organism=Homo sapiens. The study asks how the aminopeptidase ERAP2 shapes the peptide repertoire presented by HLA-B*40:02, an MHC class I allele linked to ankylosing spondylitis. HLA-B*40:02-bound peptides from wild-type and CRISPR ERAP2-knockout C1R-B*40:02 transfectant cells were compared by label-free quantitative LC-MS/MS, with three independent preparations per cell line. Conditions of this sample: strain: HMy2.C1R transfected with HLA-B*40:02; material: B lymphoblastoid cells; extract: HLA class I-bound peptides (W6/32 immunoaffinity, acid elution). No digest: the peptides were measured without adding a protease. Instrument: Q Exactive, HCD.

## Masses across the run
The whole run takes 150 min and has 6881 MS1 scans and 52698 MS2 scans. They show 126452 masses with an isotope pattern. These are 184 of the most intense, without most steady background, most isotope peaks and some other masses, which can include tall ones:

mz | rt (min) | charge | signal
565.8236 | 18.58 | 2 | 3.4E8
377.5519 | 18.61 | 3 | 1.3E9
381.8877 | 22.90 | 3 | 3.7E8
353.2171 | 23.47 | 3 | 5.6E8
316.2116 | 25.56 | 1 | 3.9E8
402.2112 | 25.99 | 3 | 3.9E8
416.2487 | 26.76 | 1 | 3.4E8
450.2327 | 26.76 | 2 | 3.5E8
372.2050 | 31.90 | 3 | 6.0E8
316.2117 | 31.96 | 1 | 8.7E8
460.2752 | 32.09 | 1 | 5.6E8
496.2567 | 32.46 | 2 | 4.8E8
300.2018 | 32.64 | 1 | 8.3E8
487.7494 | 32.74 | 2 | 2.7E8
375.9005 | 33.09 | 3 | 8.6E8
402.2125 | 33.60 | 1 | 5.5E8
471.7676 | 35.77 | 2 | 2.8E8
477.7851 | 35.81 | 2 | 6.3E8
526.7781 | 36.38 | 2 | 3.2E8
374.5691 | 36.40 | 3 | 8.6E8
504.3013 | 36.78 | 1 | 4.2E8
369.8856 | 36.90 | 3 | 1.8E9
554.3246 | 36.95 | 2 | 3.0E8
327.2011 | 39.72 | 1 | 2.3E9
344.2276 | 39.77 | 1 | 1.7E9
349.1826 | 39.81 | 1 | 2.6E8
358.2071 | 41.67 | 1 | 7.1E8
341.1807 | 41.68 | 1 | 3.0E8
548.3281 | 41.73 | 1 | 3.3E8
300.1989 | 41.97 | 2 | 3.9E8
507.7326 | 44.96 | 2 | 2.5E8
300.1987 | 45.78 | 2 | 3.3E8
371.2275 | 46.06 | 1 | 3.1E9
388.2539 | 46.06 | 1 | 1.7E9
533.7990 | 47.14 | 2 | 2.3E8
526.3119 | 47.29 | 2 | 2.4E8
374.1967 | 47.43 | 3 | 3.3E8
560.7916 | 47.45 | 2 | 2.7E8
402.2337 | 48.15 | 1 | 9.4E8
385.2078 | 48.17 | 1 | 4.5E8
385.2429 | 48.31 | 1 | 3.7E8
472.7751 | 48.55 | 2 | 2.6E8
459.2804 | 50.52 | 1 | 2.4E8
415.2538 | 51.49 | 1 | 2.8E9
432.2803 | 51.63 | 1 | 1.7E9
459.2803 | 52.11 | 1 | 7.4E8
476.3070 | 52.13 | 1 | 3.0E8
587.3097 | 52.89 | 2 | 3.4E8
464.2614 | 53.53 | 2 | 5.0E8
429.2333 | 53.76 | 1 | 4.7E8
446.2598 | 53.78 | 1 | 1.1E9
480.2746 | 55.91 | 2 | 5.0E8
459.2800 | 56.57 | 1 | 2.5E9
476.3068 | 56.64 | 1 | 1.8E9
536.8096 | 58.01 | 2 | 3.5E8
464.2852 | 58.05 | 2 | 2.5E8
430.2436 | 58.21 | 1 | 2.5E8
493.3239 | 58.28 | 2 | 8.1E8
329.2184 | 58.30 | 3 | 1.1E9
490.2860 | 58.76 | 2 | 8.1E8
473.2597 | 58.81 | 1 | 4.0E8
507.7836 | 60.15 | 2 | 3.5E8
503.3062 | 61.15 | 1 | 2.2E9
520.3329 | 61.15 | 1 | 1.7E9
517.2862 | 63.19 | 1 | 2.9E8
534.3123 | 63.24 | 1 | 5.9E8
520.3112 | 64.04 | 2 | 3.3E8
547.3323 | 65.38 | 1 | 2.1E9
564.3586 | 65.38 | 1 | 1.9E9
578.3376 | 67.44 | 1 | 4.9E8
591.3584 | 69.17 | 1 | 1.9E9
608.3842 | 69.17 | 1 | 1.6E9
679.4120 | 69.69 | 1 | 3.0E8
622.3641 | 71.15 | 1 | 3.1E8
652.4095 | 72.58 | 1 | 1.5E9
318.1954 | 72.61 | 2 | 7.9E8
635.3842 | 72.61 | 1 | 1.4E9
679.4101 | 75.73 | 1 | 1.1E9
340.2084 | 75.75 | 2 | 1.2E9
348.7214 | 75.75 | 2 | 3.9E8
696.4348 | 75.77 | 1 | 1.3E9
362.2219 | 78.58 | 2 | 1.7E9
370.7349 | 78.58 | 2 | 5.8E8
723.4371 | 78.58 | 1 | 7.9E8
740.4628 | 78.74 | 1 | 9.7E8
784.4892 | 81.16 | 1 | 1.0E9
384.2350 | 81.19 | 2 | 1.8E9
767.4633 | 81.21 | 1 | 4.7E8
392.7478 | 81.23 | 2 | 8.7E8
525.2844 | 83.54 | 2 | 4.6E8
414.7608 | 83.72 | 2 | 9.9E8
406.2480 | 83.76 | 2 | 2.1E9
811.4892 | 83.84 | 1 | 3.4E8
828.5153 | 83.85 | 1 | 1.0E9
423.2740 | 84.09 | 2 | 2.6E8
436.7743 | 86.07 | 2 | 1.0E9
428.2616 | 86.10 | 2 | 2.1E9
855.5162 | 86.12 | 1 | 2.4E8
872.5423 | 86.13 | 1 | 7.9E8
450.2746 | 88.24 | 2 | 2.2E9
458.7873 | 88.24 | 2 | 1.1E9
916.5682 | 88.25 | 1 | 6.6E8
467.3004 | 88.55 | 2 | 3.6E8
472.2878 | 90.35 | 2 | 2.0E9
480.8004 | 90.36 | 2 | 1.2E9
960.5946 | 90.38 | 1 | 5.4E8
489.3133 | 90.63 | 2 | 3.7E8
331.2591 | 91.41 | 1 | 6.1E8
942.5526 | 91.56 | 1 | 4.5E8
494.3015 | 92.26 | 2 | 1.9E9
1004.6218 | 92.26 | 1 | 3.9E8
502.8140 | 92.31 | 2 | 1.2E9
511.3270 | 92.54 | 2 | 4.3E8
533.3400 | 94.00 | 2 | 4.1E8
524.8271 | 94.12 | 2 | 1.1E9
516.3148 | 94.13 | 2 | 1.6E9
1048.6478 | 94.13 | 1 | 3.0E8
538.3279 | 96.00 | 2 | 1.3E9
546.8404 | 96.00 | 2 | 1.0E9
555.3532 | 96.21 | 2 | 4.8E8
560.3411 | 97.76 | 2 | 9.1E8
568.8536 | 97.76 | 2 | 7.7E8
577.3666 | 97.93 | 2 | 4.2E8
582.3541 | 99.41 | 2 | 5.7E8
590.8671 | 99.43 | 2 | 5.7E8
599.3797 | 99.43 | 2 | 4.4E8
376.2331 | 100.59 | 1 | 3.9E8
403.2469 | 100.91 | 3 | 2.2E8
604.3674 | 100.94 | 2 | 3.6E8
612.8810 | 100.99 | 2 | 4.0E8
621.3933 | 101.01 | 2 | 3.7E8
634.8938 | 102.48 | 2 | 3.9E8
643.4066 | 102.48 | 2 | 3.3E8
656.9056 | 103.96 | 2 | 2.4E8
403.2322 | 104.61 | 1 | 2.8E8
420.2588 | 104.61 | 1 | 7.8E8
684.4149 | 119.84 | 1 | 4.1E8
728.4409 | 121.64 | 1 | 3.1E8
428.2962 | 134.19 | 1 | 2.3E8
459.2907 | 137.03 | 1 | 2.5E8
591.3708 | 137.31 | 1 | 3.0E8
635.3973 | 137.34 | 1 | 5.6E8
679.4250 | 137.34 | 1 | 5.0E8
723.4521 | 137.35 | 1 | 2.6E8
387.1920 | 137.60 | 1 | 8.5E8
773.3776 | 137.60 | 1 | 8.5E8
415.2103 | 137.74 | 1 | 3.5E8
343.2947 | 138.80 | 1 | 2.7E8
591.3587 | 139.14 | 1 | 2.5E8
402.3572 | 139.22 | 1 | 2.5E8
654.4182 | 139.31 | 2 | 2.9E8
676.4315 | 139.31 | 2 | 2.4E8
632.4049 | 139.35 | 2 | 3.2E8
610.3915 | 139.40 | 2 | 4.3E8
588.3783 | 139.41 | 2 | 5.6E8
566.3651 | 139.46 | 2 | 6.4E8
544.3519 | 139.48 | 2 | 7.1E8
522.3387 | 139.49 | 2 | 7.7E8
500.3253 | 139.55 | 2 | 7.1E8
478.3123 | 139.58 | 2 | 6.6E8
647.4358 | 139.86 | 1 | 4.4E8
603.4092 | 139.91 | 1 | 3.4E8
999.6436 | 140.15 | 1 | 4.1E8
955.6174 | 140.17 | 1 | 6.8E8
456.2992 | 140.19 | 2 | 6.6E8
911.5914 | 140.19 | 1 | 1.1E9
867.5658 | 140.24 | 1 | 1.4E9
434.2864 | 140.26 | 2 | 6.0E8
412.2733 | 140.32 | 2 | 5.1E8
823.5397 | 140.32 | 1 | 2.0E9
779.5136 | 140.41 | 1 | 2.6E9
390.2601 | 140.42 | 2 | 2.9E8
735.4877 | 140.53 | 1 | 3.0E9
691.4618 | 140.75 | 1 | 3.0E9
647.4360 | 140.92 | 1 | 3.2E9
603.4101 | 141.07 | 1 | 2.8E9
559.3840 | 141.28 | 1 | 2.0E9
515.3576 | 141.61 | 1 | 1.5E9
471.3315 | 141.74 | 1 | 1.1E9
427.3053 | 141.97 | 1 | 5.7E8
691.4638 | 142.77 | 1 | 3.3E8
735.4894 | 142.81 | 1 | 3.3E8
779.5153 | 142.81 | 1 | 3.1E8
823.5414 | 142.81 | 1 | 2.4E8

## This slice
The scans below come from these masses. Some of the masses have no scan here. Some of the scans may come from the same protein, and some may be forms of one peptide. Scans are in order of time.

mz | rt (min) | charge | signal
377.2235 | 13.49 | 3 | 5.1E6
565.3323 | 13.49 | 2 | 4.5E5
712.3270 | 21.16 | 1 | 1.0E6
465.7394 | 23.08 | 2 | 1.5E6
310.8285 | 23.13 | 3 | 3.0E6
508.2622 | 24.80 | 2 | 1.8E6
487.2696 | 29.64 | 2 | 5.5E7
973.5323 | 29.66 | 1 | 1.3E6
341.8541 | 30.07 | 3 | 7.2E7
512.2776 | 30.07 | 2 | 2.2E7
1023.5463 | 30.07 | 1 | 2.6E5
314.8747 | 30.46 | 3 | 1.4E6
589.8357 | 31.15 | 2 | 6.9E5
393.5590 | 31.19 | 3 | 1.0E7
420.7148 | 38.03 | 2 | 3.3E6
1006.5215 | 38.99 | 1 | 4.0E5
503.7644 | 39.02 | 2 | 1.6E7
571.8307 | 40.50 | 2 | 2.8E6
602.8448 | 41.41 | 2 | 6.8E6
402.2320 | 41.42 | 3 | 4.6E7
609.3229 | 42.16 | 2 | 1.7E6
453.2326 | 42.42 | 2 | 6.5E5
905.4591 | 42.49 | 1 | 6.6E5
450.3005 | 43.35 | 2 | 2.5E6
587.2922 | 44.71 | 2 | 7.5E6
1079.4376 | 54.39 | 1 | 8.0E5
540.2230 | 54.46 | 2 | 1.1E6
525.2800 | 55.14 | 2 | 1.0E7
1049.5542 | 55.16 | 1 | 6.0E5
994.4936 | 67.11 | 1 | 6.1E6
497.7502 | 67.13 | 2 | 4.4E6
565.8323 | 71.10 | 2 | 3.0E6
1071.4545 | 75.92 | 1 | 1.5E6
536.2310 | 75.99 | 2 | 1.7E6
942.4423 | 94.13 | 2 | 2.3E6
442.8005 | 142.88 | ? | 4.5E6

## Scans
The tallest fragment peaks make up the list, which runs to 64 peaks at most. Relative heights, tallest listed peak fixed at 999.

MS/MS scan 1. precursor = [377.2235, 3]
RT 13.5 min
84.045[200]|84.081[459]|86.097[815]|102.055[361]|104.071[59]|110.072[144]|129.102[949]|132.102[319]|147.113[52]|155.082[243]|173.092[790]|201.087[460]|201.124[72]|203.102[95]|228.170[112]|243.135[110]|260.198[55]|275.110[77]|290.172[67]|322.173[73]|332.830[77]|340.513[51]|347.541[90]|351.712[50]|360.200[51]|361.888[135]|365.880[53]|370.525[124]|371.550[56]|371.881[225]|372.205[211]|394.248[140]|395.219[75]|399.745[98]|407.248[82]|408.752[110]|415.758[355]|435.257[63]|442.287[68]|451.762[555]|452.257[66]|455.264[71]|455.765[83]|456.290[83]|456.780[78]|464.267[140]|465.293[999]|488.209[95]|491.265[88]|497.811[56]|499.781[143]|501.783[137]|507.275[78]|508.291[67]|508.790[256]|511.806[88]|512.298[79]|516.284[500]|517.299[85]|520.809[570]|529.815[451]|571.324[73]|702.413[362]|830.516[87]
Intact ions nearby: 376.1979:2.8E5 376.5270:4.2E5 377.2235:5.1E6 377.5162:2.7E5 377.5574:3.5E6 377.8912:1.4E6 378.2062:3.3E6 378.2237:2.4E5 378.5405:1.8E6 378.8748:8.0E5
Assignments:
y1	132.102
y4	517.299
y6	702.413
y6²⁺	351.712
y7	830.516
y7²⁺	415.758
y8²⁺	465.293
y9²⁺	529.815
b2	201.087
b9²⁺	499.781
y2-H2O	243.135
y7-NH3²⁺	407.248
y8-H2O²⁺	456.290
y8-NH3²⁺	456.780
y9-H2O²⁺	520.809
a2	173.092
parent-NH3³⁺	371.550
int. VK	228.170
immonium E-H2O	84.045
immonium K-NH3	84.081
immonium L/I	86.097
immonium E	102.055
Likeliest peptide: AEVKGKKQEL (prob. 0.99)
Protein: Kinetochore protein Spc25 (SPC25, Q9HBM1)

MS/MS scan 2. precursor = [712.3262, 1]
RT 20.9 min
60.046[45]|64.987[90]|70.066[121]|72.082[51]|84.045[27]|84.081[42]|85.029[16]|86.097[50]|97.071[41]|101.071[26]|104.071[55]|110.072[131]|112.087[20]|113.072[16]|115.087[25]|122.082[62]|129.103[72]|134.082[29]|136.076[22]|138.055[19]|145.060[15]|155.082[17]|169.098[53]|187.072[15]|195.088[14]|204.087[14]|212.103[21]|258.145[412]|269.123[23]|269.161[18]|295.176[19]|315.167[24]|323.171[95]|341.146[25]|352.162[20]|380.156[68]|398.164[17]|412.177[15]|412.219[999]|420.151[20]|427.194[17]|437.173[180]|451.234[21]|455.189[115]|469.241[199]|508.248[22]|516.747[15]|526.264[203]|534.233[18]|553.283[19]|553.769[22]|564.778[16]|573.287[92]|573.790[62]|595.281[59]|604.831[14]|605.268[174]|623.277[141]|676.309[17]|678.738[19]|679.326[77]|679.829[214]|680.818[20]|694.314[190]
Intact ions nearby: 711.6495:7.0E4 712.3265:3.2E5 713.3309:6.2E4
Assignments:
y3	258.145
y4	315.167
y5	412.219
y6	469.241
y7	526.264
b2	187.072
b5	398.164
b6	455.189
b8	623.277
b5-H2O	380.156
b7-H2O	534.233
b8-H2O	605.268
a6	427.194
a8	595.281
parent-H2O	694.314
int. GP	155.082
int. PA	169.098
int. GGP	212.103
int. GGPG	269.123
int. PGPA	323.171
int. EGGP	341.146
immonium P	70.066
immonium E-H2O	84.045
Likeliest peptide: GEGGPGPAA (prob. 0.99)
Protein: 18S rRNA aminocarboxypropyltransferase (TSR3, Q9UJK0)

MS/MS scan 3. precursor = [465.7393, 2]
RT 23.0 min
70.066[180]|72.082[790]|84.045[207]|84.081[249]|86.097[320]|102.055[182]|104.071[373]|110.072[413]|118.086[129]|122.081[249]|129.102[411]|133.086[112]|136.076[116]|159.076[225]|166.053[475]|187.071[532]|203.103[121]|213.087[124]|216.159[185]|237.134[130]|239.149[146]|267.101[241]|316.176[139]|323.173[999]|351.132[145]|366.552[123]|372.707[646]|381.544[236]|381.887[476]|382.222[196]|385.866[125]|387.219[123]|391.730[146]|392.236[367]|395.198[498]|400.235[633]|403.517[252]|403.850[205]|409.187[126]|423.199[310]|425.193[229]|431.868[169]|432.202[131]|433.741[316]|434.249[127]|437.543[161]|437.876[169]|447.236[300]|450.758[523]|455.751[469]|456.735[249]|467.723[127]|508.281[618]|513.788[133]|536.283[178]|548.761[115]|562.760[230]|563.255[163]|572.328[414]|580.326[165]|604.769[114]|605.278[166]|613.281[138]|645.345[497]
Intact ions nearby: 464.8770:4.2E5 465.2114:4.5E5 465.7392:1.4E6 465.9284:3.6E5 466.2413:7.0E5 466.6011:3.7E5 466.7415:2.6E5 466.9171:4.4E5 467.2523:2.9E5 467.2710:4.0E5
Assignments:
y1	166.053
y2	267.101
y3	395.198
y4	508.281
y5	645.345
y5²⁺	323.173
y6²⁺	372.707
b2	187.071
b4	423.199
b5	536.283
y2-CH4SO	203.103
a2	159.076
parent-CH4SO²⁺	433.741
parent-H2O²⁺	456.735
immonium V	72.082
immonium E-H2O	84.045
immonium K-NH3	84.081
immonium L/I	86.097
immonium E	102.055
immonium H	110.072
Likeliest peptide: GEVHIKTM[Oxidation] (prob. 0.99)
Protein: Amyloid-beta A4 precursor protein-binding family A member 3 (APBA3, O96018)

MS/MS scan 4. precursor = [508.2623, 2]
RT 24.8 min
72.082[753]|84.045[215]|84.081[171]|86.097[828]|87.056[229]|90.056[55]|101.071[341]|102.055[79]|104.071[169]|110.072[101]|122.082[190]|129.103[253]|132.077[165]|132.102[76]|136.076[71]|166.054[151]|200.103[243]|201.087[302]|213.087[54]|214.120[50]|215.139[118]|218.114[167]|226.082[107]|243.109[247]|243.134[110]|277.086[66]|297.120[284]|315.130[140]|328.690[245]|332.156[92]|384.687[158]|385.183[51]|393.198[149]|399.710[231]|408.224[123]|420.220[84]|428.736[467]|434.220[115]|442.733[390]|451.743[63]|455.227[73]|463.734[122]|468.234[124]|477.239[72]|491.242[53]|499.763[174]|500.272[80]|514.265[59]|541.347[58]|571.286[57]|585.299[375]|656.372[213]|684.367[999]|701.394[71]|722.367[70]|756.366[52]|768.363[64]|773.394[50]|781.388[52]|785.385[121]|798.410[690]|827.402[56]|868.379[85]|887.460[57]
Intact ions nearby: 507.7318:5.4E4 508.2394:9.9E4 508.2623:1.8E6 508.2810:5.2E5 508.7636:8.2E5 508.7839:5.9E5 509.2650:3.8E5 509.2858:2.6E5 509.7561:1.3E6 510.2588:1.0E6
Assignments:
y1	90.056
y2	218.114
y3	332.156
y7	773.394
b2	243.134
b4	514.265
b5	585.299
b6	684.367
b7	798.410
b7²⁺	399.710
b8²⁺	463.734
y2-H2O	200.103
y2-NH3	201.087
y3-NH3	315.130
y7-NH3	756.366
b7-NH3	781.388
b8-NH3²⁺	455.227
a2	215.139
a6	656.372
int. VN	214.120
int. NQ	243.109
immonium V	72.082
immonium E-H2O	84.045
immonium L/I	86.097
immonium N	87.056
immonium Q	101.071
immonium E	102.055
Likeliest peptide: IERDAVNQA (prob. 0.99)
Protein: Modulator of apoptosis 1 (MOAP1, Q96BY2)

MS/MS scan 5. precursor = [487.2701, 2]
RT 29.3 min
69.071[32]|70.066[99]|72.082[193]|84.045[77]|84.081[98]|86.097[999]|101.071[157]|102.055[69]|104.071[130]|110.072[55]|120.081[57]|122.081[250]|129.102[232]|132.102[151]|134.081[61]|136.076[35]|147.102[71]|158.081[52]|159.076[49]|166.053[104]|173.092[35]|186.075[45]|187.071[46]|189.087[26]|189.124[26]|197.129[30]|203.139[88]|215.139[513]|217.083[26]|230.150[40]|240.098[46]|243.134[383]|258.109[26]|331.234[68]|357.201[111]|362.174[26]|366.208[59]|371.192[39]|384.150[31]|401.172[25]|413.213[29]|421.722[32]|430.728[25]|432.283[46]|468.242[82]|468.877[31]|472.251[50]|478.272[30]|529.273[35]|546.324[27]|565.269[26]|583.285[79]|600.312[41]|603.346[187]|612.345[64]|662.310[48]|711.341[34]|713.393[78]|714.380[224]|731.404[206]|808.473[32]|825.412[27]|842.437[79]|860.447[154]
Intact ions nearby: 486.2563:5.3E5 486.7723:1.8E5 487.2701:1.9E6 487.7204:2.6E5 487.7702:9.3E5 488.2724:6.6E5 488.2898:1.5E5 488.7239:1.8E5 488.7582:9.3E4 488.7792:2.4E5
Assignments:
y1	132.102
y2	203.139
y3	331.234
y4	432.283
y5	546.324
y6	603.346
y7	731.404
y7²⁺	366.208
y8	860.447
y8²⁺	430.728
b2	243.134
b3	371.192
b8	842.437
b8²⁺	421.722
y7-H2O	713.393
y7-NH3	714.380
y7-H2O²⁺	357.201
b8-NH3	825.412
b8-NH3²⁺	413.213
a2	215.139
int. TK	230.150
int. EQ-H2O	240.098
int. EQ	258.109
immonium E-H2O	84.045
immonium K-NH3	84.081
immonium L/I	86.097
immonium Q	101.071
immonium E	102.055
Likeliest peptide: IEQGNTKAL (prob. 0.99)
Protein: Exosome complex component RRP41 (EXOSC4, Q9NPD3)

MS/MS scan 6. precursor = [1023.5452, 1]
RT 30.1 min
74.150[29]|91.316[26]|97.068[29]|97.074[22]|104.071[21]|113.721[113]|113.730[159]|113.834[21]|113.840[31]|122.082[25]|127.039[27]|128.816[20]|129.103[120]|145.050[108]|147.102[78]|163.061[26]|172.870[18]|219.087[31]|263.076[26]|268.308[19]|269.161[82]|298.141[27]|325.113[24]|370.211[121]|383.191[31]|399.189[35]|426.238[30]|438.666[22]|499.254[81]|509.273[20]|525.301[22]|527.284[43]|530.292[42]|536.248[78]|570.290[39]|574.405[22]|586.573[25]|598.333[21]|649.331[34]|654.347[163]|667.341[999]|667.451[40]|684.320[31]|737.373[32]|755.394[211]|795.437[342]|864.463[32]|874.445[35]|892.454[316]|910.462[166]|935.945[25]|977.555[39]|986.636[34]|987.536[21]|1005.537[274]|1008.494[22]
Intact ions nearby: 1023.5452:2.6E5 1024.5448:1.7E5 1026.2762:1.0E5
Assignments:
y2	269.161
y3	370.211
y4	499.254
y5	570.290
y6	667.341
y7	795.437
b5	525.301
b6	654.347
b7	755.394
b8	892.454
y6-H2O	649.331
b8-H2O	874.445
a8	864.463
parent-H2O	1005.537
int. PAE	298.141
int. PAET	399.189
int. EKPA	426.238
int. PAETH	536.248
Likeliest peptide: VEKPAETHL (prob. 0.99)
Protein: DDRGK domain-containing protein 1 (DDRGK1, Q96HY6)

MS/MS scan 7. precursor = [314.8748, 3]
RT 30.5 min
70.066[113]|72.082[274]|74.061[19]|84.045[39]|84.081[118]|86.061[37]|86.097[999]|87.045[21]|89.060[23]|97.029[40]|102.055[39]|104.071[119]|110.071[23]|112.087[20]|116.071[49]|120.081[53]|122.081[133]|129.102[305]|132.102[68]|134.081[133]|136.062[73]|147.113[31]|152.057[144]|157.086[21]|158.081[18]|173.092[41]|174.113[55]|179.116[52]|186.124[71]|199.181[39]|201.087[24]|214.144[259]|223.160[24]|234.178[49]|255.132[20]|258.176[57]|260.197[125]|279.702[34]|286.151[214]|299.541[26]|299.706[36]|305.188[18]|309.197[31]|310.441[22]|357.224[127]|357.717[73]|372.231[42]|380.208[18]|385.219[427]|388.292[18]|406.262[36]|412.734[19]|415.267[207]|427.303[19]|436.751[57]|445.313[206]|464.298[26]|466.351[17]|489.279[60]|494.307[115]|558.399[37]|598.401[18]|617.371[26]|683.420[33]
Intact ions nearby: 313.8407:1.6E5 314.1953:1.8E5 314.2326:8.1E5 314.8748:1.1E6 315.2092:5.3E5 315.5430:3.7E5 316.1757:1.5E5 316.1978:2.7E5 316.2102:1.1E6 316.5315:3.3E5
Assignments:
y1	132.102
y2	260.197
y3	388.292
y4	445.313
y4²⁺	223.160
y5	558.399
y5²⁺	279.702
b2	286.151
b3	385.219
b6	683.420
b7²⁺	406.262
y4-H2O	427.303
a3	357.224
parent-NH3³⁺	309.197
int. GK	186.124
immonium V	72.082
immonium E-H2O	84.045
immonium K-NH3	84.081
immonium L/I	86.097
immonium E	102.055
immonium R-NH3	112.087
Likeliest peptide: REVLGKKL (prob. 0.98)
Protein: Acidic fibroblast growth factor intracellular-binding protein (FIBP, O43427)

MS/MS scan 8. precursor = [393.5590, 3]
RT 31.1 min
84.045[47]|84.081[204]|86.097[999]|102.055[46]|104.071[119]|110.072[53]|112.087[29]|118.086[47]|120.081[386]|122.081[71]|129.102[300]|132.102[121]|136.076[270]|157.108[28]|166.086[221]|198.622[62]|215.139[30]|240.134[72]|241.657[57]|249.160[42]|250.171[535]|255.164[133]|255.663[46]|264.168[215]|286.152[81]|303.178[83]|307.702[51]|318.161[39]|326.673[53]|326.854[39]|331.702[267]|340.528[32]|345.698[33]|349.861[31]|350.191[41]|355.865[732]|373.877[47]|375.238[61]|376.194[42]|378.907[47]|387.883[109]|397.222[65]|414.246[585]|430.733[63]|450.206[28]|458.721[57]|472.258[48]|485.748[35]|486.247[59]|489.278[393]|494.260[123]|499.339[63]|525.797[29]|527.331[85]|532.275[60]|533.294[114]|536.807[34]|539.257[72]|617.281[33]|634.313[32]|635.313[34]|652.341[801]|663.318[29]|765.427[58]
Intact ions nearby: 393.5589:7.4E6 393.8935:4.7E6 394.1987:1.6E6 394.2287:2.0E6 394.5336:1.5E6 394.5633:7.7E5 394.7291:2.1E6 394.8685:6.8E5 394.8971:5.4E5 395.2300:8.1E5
Assignments:
y1	132.102
y3	375.238
y4	489.278
y5	652.341
y5²⁺	326.673
y6	765.427
b2	286.152
b3	414.246
b4	527.331
b4²⁺	264.168
b5²⁺	345.698
y5-NH3	635.313
y5-NH3²⁺	318.161
b3-NH3	397.222
b3-H2O²⁺	198.622
b4-H2O²⁺	255.164
a4	499.339
parent-NH3³⁺	387.883
immonium E-H2O	84.045
immonium K-NH3	84.081
immonium L/I	86.097
immonium E	102.055
immonium R-NH3	112.087
immonium Y	136.076
Likeliest peptide: REKIYNRSL (prob. 0.99)
Protein: Cell division cycle-associated protein 7 (CDCA7, Q9BWT1)

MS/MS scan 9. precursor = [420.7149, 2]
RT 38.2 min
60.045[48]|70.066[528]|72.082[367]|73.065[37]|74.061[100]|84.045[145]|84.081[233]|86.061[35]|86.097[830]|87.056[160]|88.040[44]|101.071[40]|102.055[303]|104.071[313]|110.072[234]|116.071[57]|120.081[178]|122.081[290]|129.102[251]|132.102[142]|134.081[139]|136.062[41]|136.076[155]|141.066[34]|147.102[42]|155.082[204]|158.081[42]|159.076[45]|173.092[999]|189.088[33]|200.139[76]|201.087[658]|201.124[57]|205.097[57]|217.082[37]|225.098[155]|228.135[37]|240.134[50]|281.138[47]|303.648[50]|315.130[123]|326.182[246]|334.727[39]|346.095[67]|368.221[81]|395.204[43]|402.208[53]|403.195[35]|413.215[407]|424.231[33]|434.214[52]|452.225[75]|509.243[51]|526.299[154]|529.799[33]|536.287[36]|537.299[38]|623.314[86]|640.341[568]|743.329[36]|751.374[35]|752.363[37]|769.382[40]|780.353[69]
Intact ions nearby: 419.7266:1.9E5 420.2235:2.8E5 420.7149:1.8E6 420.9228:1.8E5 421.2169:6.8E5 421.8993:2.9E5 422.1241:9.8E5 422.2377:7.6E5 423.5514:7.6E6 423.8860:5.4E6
Assignments:
y1	132.102
y3	326.182
y4	413.215
y5	526.299
y6	640.341
y7	769.382
b2	201.087
b3	315.130
y4-H2O	395.204
y6-NH3	623.314
y7-H2O	751.374
y7-NH3	752.363
a2	173.092
int. NI-CO	200.139
int. IS	201.124
int. SH	225.098
int. NI	228.135
int. NISH	452.225
immonium S	60.045
immonium E-H2O	84.045
immonium L/I	86.097
immonium N	87.056
immonium E	102.055
immonium H	110.072
Likeliest peptide: AENISHGL (prob. 0.99)
Protein: AMP deaminase 2 (AMPD2, Q01433)

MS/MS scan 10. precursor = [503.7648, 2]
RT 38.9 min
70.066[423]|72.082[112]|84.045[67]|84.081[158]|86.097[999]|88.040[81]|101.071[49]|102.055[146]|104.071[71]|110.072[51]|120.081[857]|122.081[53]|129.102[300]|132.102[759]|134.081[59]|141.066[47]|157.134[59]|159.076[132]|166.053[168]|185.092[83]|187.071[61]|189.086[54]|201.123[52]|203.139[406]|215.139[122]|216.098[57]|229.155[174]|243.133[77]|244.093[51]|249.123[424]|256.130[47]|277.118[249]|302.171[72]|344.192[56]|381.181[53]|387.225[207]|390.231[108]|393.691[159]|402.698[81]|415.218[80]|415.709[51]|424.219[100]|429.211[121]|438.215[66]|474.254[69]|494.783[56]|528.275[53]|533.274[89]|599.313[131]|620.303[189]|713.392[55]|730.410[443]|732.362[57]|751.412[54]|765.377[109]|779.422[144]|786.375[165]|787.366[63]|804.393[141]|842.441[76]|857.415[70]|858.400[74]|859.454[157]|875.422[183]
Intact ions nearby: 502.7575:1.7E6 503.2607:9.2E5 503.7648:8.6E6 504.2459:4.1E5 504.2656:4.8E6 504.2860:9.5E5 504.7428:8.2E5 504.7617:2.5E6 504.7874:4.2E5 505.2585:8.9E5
Assignments:
y1	132.102
y2	203.139
y4	387.225
y5	474.254
y7	730.410
y8	859.454
b2	277.118
b4	533.274
b5	620.303
b7	804.393
b7²⁺	402.698
b8	875.422
b8²⁺	438.215
y7-NH3	713.392
b7-H2O	786.375
b7-NH3	787.366
b7-H2O²⁺	393.691
b8-H2O	857.415
b8-NH3	858.400
b8-H2O²⁺	429.211
a2	249.123
int. SA-H2O	141.066
int. SA	159.076
int. SP	185.092
int. QS	216.098
int. PSA	256.130
int. KQS	344.192
immonium P	70.066
immonium E-H2O	84.045
immonium K-NH3	84.081
immonium L/I	86.097
immonium Q	101.071
immonium E	102.055
immonium F	120.081
Likeliest peptide: FEKQSPSAL (prob. 0.99)
Protein: NBAS subunit of NRZ tethering complex (NBAS, A2RRP1)

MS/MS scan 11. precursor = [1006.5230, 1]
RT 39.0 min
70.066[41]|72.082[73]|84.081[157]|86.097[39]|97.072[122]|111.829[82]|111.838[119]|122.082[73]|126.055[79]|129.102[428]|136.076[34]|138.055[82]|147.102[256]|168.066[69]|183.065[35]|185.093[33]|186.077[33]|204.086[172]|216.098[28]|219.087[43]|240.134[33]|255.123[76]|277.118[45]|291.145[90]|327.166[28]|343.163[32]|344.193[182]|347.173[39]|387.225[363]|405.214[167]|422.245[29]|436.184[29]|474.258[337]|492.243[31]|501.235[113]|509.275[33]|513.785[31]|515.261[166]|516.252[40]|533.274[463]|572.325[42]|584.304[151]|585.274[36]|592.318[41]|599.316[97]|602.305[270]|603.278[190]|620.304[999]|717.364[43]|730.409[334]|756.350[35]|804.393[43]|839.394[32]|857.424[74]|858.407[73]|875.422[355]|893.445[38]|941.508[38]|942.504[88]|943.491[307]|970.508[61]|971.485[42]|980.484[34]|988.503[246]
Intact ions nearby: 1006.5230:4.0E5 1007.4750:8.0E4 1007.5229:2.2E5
Same neutral mass as scan 10, at another charge and at about the same time. Recurring here: that scan's b2, b4, b5, b7, b8, y4, y5 and y7.
Assignments:
y4	387.225
y5	474.258
y6	602.305
y7	730.409
b2	277.118
b3	405.214
b4	533.274
b5	620.304
b6	717.364
b7	804.393
b8	875.422
y6-H2O	584.304
b4-H2O	515.261
b4-NH3	516.252
b5-NH3	603.278
b8-H2O	857.424
b8-NH3	858.407
parent-H2O	988.503
int. SP	185.093
int. QS	216.098
int. SPSA	343.163
int. KQS	344.193
immonium P	70.066
immonium K-NH3	84.081
immonium L/I	86.097
Likeliest peptide: FEKQSPSAL (prob. 0.99)
Protein: NBAS subunit of NRZ tethering complex (NBAS, A2RRP1)

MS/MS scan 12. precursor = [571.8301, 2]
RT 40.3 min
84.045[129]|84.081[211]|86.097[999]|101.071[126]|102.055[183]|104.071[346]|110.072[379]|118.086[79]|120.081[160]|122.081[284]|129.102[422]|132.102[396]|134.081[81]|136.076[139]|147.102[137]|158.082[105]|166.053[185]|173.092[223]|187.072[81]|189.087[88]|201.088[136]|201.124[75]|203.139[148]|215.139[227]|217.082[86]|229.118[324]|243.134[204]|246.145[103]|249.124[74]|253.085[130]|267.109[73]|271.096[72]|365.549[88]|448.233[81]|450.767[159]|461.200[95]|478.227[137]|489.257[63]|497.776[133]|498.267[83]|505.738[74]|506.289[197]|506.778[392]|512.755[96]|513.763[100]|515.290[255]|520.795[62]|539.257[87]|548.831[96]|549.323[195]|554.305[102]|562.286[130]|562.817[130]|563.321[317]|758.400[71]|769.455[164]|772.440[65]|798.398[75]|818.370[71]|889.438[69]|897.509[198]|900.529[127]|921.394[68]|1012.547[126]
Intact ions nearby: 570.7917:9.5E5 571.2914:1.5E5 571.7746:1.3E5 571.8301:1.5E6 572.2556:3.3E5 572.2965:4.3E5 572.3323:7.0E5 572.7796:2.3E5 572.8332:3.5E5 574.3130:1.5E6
Assignments:
y1	132.102
y2	246.145
y6	772.440
y7	900.529
y7²⁺	450.767
y8²⁺	515.290
b2	243.134
b6	769.455
b7	897.509
b8²⁺	506.289
y2-NH3	229.118
y8-NH3	1012.547
y8-NH3²⁺	506.778
b8-NH3²⁺	497.776
a2	215.139
parent-H2O²⁺	562.817
parent-NH3²⁺	563.321
immonium E-H2O	84.045
immonium K-NH3	84.081
immonium L/I	86.097
immonium Q	101.071
immonium E	102.055
Likeliest peptide: LEKRLEQNL (prob. 0.99)
Protein: Golgin subfamily A member 1 (GOLGA1, Q92805)

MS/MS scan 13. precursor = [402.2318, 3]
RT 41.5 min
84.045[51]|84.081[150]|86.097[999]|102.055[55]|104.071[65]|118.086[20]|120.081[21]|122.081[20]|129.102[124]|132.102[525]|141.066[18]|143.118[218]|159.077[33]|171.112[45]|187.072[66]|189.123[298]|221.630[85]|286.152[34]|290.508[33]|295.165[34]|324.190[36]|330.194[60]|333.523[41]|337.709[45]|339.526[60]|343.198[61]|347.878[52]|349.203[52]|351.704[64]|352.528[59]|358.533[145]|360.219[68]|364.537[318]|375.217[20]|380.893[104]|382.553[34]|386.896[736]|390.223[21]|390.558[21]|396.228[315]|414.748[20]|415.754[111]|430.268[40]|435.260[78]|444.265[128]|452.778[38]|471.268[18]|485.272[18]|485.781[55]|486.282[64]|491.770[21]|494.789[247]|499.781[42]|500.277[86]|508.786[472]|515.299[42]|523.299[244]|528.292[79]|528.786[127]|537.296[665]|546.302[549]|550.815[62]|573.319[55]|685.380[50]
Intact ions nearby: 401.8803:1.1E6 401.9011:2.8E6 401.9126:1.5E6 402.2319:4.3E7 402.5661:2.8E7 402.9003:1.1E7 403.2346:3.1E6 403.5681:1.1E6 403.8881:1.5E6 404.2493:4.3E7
Assignments:
y1	132.102
y2	189.123
b2	286.152
b3²⁺	221.630
b4²⁺	295.165
b5²⁺	351.704
b6²⁺	415.754
b7²⁺	444.265
b8²⁺	508.786
b9²⁺	537.296
y2-H2O	171.112
y5-H2O	485.272
b5-NH3	685.380
b7-H2O²⁺	435.260
b8-H2O²⁺	499.781
b8-NH3²⁺	500.277
b9-H2O²⁺	528.292
b9-NH3²⁺	528.786
parent-H2O³⁺	396.228
int. GE-CO	159.077
int. GE	187.072
int. ERFL	546.302
immonium E-H2O	84.045
immonium K-NH3	84.081
immonium L/I	86.097
immonium E	102.055
immonium F	120.081
Likeliest peptide: RERFLKGEGL (prob. 0.99)
Protein: Beta-catenin-like protein 1 (CTNNBL1, Q8WYA6)

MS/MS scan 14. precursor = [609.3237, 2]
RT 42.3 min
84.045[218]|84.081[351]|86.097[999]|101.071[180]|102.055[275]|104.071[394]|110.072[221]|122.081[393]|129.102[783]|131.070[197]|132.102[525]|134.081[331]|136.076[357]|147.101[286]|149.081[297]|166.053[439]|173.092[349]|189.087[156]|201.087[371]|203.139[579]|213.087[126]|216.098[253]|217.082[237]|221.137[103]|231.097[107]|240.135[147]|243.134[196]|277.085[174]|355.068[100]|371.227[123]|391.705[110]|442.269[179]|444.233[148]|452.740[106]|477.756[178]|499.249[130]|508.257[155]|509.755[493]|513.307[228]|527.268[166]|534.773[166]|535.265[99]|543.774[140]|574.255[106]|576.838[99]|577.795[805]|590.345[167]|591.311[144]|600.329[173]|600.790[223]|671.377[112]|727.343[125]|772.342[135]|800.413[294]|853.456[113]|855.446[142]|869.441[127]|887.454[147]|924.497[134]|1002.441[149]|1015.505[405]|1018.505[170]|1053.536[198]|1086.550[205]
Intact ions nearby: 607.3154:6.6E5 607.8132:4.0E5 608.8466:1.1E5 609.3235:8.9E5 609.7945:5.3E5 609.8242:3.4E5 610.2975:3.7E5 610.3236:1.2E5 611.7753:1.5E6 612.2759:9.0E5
Assignments:
y1	132.102
y2	203.139
b3	371.227
b4	442.269
b5	513.307
b7	671.377
b8	800.413
b9	887.454
b9²⁺	444.233
b10	1015.505
b10²⁺	508.257
b11	1086.550
b11²⁺	543.774
b2-H2O	240.135
b8-H2O²⁺	391.705
b9-H2O	869.441
b10-H2O²⁺	499.249
b11-H2O²⁺	534.773
b11-NH3²⁺	535.265
immonium E-H2O	84.045
immonium K-NH3	84.081
immonium L/I	86.097
immonium Q	101.071
immonium E	102.055
Likeliest peptide: KELAAGTESQAL (prob. 0.99)
Protein: Kinetochore-associated protein NSL1 homolog (NSL1, Q96IY1)
Likely interfering peptide: AEYKRYLEM[Oxidation] (2+), giving y1 166.053, b2 201.087, y5 727.343, y6 855.446, b7 924.497, y7 1018.505, b8 1053.536

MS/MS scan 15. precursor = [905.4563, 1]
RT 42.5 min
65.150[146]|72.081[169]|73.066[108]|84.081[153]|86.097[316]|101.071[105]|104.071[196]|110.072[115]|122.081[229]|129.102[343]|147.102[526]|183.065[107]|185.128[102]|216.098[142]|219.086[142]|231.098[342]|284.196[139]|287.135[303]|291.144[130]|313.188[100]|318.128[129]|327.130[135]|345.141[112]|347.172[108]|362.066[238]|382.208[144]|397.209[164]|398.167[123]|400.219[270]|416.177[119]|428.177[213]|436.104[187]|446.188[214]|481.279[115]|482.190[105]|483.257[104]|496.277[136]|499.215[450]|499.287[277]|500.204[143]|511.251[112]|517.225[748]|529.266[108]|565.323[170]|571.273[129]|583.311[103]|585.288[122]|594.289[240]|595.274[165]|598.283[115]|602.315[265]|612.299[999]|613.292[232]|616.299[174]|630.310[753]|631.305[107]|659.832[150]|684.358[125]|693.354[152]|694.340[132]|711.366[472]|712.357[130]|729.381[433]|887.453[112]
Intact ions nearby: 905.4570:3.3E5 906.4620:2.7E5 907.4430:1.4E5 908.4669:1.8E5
Assignments:
b2	231.098
b3	318.128
b4	446.188
b5	517.225
b6	630.310
b7	729.381
b4-H2O	428.177
b5-H2O	499.215
b5-NH3	500.204
b6-H2O	612.299
b7-H2O	711.366
b7-NH3	712.357
a6	602.315
parent-H2O	887.453
int. AL	185.128
int. SQ	216.098
int. ALV	284.196
int. SQA	287.135
int. QAL	313.188
int. ESQ-H2O	327.130
int. ESQ	345.141
int. SQAL	400.219
int. ESQA	416.177
immonium V	72.081
immonium L/I	86.097
immonium Q	101.071
Likeliest peptide: TESQALVSA (prob. 0.99)
Protein: Kinetochore-associated protein NSL1 homolog (NSL1, Q96IY1)

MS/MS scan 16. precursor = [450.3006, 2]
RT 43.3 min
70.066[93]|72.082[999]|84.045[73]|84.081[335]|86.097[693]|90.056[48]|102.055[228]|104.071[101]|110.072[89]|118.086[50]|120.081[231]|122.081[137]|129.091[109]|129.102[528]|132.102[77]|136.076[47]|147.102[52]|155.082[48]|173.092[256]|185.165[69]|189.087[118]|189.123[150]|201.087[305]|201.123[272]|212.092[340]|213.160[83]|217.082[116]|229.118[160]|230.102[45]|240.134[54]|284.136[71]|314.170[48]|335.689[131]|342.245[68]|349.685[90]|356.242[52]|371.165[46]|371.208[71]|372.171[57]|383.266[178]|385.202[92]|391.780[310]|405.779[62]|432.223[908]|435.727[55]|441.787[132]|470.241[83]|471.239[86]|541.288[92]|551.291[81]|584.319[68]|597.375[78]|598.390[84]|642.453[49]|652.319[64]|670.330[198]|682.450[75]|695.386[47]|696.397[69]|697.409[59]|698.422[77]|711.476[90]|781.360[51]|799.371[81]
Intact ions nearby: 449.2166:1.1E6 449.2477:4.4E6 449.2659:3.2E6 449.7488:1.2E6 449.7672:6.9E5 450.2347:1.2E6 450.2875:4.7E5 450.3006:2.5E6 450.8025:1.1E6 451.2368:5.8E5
Assignments:
y1	90.056
y2	189.123
y6	642.453
b5	598.390
b6	711.476
b6²⁺	356.242
b7²⁺	405.779
y4-H2O	383.266
b2-H2O	240.134
parent-NH3²⁺	441.787
immonium V	72.082
immonium E-H2O	84.045
immonium K-NH3	84.081
immonium L/I	86.097
immonium E	102.055
Likeliest peptide: KELKVLVA (prob. 0.85) or KKLLDIVA (prob. 0.05)
More than one sequence is compatible with the scan.
Protein: Acidic fibroblast growth factor intracellular-binding protein (FIBP, O43427)

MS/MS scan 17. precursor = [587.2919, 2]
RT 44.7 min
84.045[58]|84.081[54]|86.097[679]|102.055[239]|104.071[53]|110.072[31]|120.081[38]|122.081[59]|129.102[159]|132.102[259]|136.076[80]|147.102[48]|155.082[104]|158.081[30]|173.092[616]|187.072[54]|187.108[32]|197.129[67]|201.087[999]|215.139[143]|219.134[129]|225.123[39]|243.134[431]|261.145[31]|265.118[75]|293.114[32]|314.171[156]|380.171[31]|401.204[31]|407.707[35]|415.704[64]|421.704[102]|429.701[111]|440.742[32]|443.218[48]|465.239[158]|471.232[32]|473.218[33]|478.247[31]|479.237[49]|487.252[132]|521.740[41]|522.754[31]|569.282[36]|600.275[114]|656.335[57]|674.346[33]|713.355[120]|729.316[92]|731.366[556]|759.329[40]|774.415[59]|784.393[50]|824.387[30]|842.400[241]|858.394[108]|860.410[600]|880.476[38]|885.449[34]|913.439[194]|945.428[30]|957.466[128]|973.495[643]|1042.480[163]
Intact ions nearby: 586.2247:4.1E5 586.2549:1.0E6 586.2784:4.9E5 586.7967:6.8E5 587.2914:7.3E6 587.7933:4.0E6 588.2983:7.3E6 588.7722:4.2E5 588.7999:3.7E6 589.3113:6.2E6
Assignments:
y1	132.102
y2	261.145
y5	674.346
y6	731.366
y7	860.410
y8	973.495
y8²⁺	487.252
b2	201.087
b3	314.171
b4	443.218
b6	656.335
b7	784.393
b8	913.439
b9	1042.480
b9²⁺	521.740
y2-H2O	243.134
y6-H2O	713.355
y7-H2O	842.400
y7-H2O²⁺	421.704
y8-H2O²⁺	478.247
a2	173.092
int. EG	187.072
int. EGRQ	471.232
immonium E-H2O	84.045
immonium L/I	86.097
immonium E	102.055
Likeliest peptide: AELEGRQEEL (prob. 0.99)
Protein: Coiled-coil domain-containing protein 85B (CCDC85B, Q15834)

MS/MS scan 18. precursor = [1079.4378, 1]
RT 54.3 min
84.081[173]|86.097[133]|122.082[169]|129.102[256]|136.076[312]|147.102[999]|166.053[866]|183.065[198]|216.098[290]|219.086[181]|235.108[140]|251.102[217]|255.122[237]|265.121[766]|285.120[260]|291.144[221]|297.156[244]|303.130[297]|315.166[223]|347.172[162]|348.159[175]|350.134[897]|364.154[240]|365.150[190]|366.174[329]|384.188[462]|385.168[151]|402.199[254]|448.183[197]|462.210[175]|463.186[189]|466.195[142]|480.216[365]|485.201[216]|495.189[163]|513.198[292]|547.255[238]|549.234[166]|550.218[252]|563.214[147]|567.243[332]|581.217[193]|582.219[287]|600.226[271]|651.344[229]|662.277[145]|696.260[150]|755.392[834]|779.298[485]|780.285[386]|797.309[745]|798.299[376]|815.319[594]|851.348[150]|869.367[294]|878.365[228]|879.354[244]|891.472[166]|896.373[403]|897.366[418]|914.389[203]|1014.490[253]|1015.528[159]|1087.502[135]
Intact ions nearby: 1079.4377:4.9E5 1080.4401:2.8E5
Assignments:
y1	166.053
y2	265.121
y4	480.216
y5	567.243
b2	235.108
b3	350.134
b4	513.198
b5	600.226
b7	815.319
b8	914.389
y3-H2O	348.159
y4-NH3	463.186
y5-H2O	549.234
y5-NH3	550.218
b4-H2O	495.189
b5-H2O	582.219
b6-H2O	696.260
b7-H2O	797.309
b7-NH3	798.299
b8-H2O	896.373
b8-NH3	897.366
a4	485.201
int. NT	216.098
int. YS	251.102
int. SNT-H2O	285.120
int. NTV-H2O	297.156
int. SNT	303.130
int. NTV	315.166
int. SNTV	402.199
int. YSNT	466.195
immonium Y	136.076
Likeliest peptide: SFDYSNTVM[Oxidation] (prob. 0.99)
Protein: Toll-like receptor 10 (TLR10, Q9BXR5)

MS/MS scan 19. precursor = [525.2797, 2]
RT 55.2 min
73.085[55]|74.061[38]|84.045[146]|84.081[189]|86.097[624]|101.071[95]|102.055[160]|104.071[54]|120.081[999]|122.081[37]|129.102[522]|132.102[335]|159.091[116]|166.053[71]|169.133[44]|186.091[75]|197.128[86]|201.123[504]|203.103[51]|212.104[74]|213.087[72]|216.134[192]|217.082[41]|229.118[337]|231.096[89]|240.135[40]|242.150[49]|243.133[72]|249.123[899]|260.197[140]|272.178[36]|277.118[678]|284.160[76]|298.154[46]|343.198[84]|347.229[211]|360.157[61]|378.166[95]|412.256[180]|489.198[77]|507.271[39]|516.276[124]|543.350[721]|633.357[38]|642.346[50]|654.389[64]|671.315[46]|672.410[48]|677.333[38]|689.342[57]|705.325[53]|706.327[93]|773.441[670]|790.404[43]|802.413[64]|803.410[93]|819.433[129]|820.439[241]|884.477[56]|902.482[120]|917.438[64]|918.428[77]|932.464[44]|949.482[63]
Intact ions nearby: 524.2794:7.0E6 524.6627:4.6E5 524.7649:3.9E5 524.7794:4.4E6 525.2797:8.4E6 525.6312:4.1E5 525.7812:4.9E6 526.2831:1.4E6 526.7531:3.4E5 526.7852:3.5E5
Assignments:
y1	132.102
y2	260.197
y3	347.229
y5	543.350
y5²⁺	272.178
y7	773.441
y8	902.482
b2	277.118
b3	378.166
y8-H2O	884.477
b3-H2O	360.157
b4-H2O	489.198
a2	249.123
parent-H2O²⁺	516.276
int. PV-CO	169.133
int. PV	197.128
int. ET-CO	203.103
int. ET-H2O	213.087
int. SK	216.134
int. ET	231.096
int. PVS	284.160
int. PVSK	412.256
immonium T	74.061
immonium E-H2O	84.045
immonium K-NH3	84.081
immonium L/I	86.097
immonium E	102.055
immonium F	120.081
Likeliest peptide: FETEPVSKL (prob. 0.99)
Protein: CD2-associated protein (CD2AP, Q9Y5K6)

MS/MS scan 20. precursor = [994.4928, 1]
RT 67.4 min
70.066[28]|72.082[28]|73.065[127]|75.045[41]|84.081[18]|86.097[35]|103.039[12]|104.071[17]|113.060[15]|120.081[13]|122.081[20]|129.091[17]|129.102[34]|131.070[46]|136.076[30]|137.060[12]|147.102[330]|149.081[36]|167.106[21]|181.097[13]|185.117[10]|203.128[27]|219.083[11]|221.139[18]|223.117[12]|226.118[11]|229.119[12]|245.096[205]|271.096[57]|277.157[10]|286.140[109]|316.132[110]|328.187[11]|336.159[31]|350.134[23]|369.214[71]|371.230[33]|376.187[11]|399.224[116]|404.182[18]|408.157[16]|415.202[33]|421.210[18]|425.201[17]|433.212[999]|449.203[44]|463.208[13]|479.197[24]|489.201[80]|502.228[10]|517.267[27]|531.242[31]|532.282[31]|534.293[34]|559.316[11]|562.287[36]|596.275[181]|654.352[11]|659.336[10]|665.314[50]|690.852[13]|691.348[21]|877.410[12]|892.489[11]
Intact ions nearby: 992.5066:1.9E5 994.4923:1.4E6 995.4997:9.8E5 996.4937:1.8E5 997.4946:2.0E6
Assignments:
y3	336.159
y4	433.212
y5	596.275
b3	286.140
b4	399.224
b5	562.287
b6	659.336
b8	877.410
y4-CH4SO	369.214
y4-H2O	415.202
a4	371.230
a5	534.293
int. PM[Oxidation]	245.096
int. IY	277.157
int. PM[Oxidation]A	316.132
int. DVI	328.187
int. YPM[Oxidation]	408.157
int. YPM[Oxidation]A	479.197
immonium P	70.066
immonium V	72.082
immonium L/I	86.097
immonium Y	136.076
Likeliest peptide: ADVIYPM[Oxidation]AV (prob. 0.99)
Protein: mRNA export factor RAE1 (RAE1, P78406)

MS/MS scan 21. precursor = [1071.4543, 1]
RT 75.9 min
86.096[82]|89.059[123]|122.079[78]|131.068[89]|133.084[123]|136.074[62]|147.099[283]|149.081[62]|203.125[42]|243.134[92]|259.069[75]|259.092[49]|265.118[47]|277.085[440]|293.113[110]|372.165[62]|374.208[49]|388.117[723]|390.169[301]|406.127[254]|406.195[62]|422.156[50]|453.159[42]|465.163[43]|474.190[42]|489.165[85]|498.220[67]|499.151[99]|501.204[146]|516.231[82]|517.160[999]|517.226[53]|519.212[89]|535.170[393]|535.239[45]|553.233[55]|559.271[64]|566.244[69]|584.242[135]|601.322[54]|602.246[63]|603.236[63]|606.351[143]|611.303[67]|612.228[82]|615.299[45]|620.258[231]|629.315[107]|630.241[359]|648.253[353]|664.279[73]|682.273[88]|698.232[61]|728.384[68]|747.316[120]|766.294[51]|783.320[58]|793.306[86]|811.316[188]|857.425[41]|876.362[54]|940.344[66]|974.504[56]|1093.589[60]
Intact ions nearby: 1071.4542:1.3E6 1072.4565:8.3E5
Assignments:
b2	259.092
b3	406.127
b4	535.170
b5	648.253
b6	811.316
y2-H2O	243.134
y3-H2O	406.195
b4-H2O	517.160
b5-H2O	630.241
b6-CH4SO	747.316
b6-H2O	793.306
b7-CH4SO	876.362
a5	620.258
a6	783.320
int. M[Oxidation]EL	390.169
int. EM[Oxidation]EL	519.212
int. ELYE	535.239
int. M[Oxidation]ELY	553.233
immonium L/I	86.096
immonium Y	136.074
Likeliest peptide: EEM[Oxidation]ELYEL (prob. 0.99)
Protein: Mitotic-spindle organizing protein 2A (MZT2A, Q6P582) (or a close relative)

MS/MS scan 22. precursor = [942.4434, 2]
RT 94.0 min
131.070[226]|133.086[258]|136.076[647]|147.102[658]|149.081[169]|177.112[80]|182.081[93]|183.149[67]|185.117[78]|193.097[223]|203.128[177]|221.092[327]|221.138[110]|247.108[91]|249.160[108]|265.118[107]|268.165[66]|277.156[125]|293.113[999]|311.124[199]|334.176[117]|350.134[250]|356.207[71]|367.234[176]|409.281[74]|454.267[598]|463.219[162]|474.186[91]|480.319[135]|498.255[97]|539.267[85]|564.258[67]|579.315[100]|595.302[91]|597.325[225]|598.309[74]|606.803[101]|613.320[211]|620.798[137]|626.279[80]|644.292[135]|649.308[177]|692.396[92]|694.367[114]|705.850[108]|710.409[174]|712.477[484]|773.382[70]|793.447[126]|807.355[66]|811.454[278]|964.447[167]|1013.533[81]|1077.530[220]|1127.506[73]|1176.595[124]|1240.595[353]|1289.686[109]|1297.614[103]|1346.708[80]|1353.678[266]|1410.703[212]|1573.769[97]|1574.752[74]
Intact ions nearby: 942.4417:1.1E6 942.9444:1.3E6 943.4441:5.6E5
Assignments:
y1	182.081
y2	311.124
y3	474.186
y5	644.292
y6	807.355
b8	964.447
b9	1077.530
b9²⁺	539.267
b10	1240.595
b10²⁺	620.798
b11	1353.678
b12	1410.703
b12²⁺	705.850
b13	1573.769
y2-H2O	293.113
y5-H2O	626.279
b9-CH4SO	1013.533
b10-CH4SO	1176.595
b11-CH4SO	1289.686
b12-CH4SO	1346.708
a2	183.149
int. YLG	334.176
int. GYE	350.134
int. LGYE	463.219
immonium Y	136.076
Likeliest peptide: IPSKM[Oxidation]DFELYLGYEY (prob. 0.99)
Protein: Serotransferrin (TF, Q29443, Bos taurus), a common contaminant

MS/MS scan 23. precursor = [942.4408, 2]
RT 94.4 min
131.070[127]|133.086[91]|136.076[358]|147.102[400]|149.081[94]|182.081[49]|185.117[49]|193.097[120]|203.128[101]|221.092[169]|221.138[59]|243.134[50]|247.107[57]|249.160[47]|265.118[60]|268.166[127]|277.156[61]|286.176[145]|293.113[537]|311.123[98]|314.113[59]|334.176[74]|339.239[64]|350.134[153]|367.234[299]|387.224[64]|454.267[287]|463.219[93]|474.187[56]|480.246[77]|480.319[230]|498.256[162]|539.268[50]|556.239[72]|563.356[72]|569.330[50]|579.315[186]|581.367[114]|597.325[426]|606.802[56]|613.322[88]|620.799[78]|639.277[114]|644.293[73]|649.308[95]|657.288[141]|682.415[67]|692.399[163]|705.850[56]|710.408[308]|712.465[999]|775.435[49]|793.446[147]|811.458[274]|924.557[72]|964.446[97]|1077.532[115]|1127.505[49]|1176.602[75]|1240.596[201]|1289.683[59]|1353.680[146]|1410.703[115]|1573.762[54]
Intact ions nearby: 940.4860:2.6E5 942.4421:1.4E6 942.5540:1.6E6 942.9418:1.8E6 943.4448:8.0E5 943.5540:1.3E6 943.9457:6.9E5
The same precursor as scan 22 and at about the same time. The peaks in common include that scan's b11, b12, b12²⁺, b13, y1, y2, y3 and y5.
Assignments:
y1	182.081
y2	311.123
y3	474.187
y5	644.293
b8	964.446
b9	1077.532
b9²⁺	539.268
b10	1240.596
b10²⁺	620.799
b11	1353.680
b12	1410.703
b12²⁺	705.850
b13	1573.762
y2-H2O	293.113
b10-CH4SO	1176.602
b11-CH4SO	1289.683
int. YLG	334.176
int. GYE	350.134
int. LGYE	463.219
immonium Y	136.076
Likeliest peptide: IPSKM[Oxidation]DFELYLGYEY (prob. 0.98)
Protein: Serotransferrin (TF, Q29443, Bos taurus), a common contaminant

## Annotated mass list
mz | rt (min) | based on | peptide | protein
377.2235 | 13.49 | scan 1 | AEVKGKKQEL | SPC25
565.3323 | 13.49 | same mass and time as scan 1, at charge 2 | AEVKGKKQEL | SPC25
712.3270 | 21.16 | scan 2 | GEGGPGPAA | TSR3
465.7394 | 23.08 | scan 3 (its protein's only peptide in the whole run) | GEVHIKTM[Oxidation] | APBA3 (rests on one peptide)
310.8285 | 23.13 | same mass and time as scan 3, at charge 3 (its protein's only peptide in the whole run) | GEVHIKTM[Oxidation] | APBA3 (rests on one peptide)
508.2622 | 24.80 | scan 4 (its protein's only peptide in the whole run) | IERDAVNQA | MOAP1 (rests on one peptide)
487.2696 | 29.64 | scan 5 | IEQGNTKAL | EXOSC4
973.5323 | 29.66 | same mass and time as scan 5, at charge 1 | IEQGNTKAL | EXOSC4
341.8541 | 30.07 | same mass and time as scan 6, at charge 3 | VEKPAETHL | DDRGK1
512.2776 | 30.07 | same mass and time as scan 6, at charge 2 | VEKPAETHL | DDRGK1
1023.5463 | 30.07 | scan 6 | VEKPAETHL | DDRGK1
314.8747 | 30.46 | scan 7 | REVLGKKL | FIBP
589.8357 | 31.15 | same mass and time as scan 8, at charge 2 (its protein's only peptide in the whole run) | REKIYNRSL | CDCA7 (rests on one peptide)
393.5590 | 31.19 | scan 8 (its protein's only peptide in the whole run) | REKIYNRSL | CDCA7 (rests on one peptide)
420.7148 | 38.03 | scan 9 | AENISHGL | AMPD2
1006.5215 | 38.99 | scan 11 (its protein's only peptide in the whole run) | FEKQSPSAL | NBAS (rests on one peptide)
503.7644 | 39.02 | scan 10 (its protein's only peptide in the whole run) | FEKQSPSAL | NBAS (rests on one peptide)
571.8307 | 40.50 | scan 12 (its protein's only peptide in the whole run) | LEKRLEQNL | GOLGA1 (rests on one peptide)
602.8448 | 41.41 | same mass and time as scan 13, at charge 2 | RERFLKGEGL | CTNNBL1
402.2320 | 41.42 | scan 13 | RERFLKGEGL | CTNNBL1
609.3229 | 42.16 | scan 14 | KELAAGTESQAL | NSL1
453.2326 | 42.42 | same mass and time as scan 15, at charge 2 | TESQALVSA | NSL1
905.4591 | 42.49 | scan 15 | TESQALVSA | NSL1
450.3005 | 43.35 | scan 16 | KELKVLVA | FIBP
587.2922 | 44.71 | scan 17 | AELEGRQEEL | CCDC85B
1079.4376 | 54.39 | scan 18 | SFDYSNTVM[Oxidation] | TLR10
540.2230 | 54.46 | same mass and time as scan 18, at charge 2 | SFDYSNTVM[Oxidation] | TLR10
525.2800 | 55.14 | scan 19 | FETEPVSKL | CD2AP
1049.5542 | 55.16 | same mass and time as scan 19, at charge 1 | FETEPVSKL | CD2AP
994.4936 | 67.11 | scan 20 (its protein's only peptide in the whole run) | ADVIYPM[Oxidation]AV | RAE1 (rests on one peptide)
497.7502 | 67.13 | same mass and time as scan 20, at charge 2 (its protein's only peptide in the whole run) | ADVIYPM[Oxidation]AV | RAE1 (rests on one peptide)
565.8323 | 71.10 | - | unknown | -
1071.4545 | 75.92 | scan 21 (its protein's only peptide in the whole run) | EEM[Oxidation]ELYEL | MZT2A (or a close relative) (rests on one peptide)
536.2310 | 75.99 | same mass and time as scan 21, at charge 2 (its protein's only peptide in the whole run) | EEM[Oxidation]ELYEL | MZT2A (or a close relative) (rests on one peptide)
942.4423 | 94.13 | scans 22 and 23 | IPSKM[Oxidation]DFELYLGYEY | TF of Bos taurus, a contaminant
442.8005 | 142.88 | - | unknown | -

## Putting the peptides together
- Scans 7 and 16: 2 peptides of Acidic fibroblast growth factor intracellular-binding protein (FIBP, O43427). These scans cover residues 105-112 and 242-249 of its 364 residues.
- Scans 14 and 15: 2 peptides of Kinetochore-associated protein NSL1 homolog (NSL1, Q96IY1). These scans cover residues 16-30 of its 281 residues.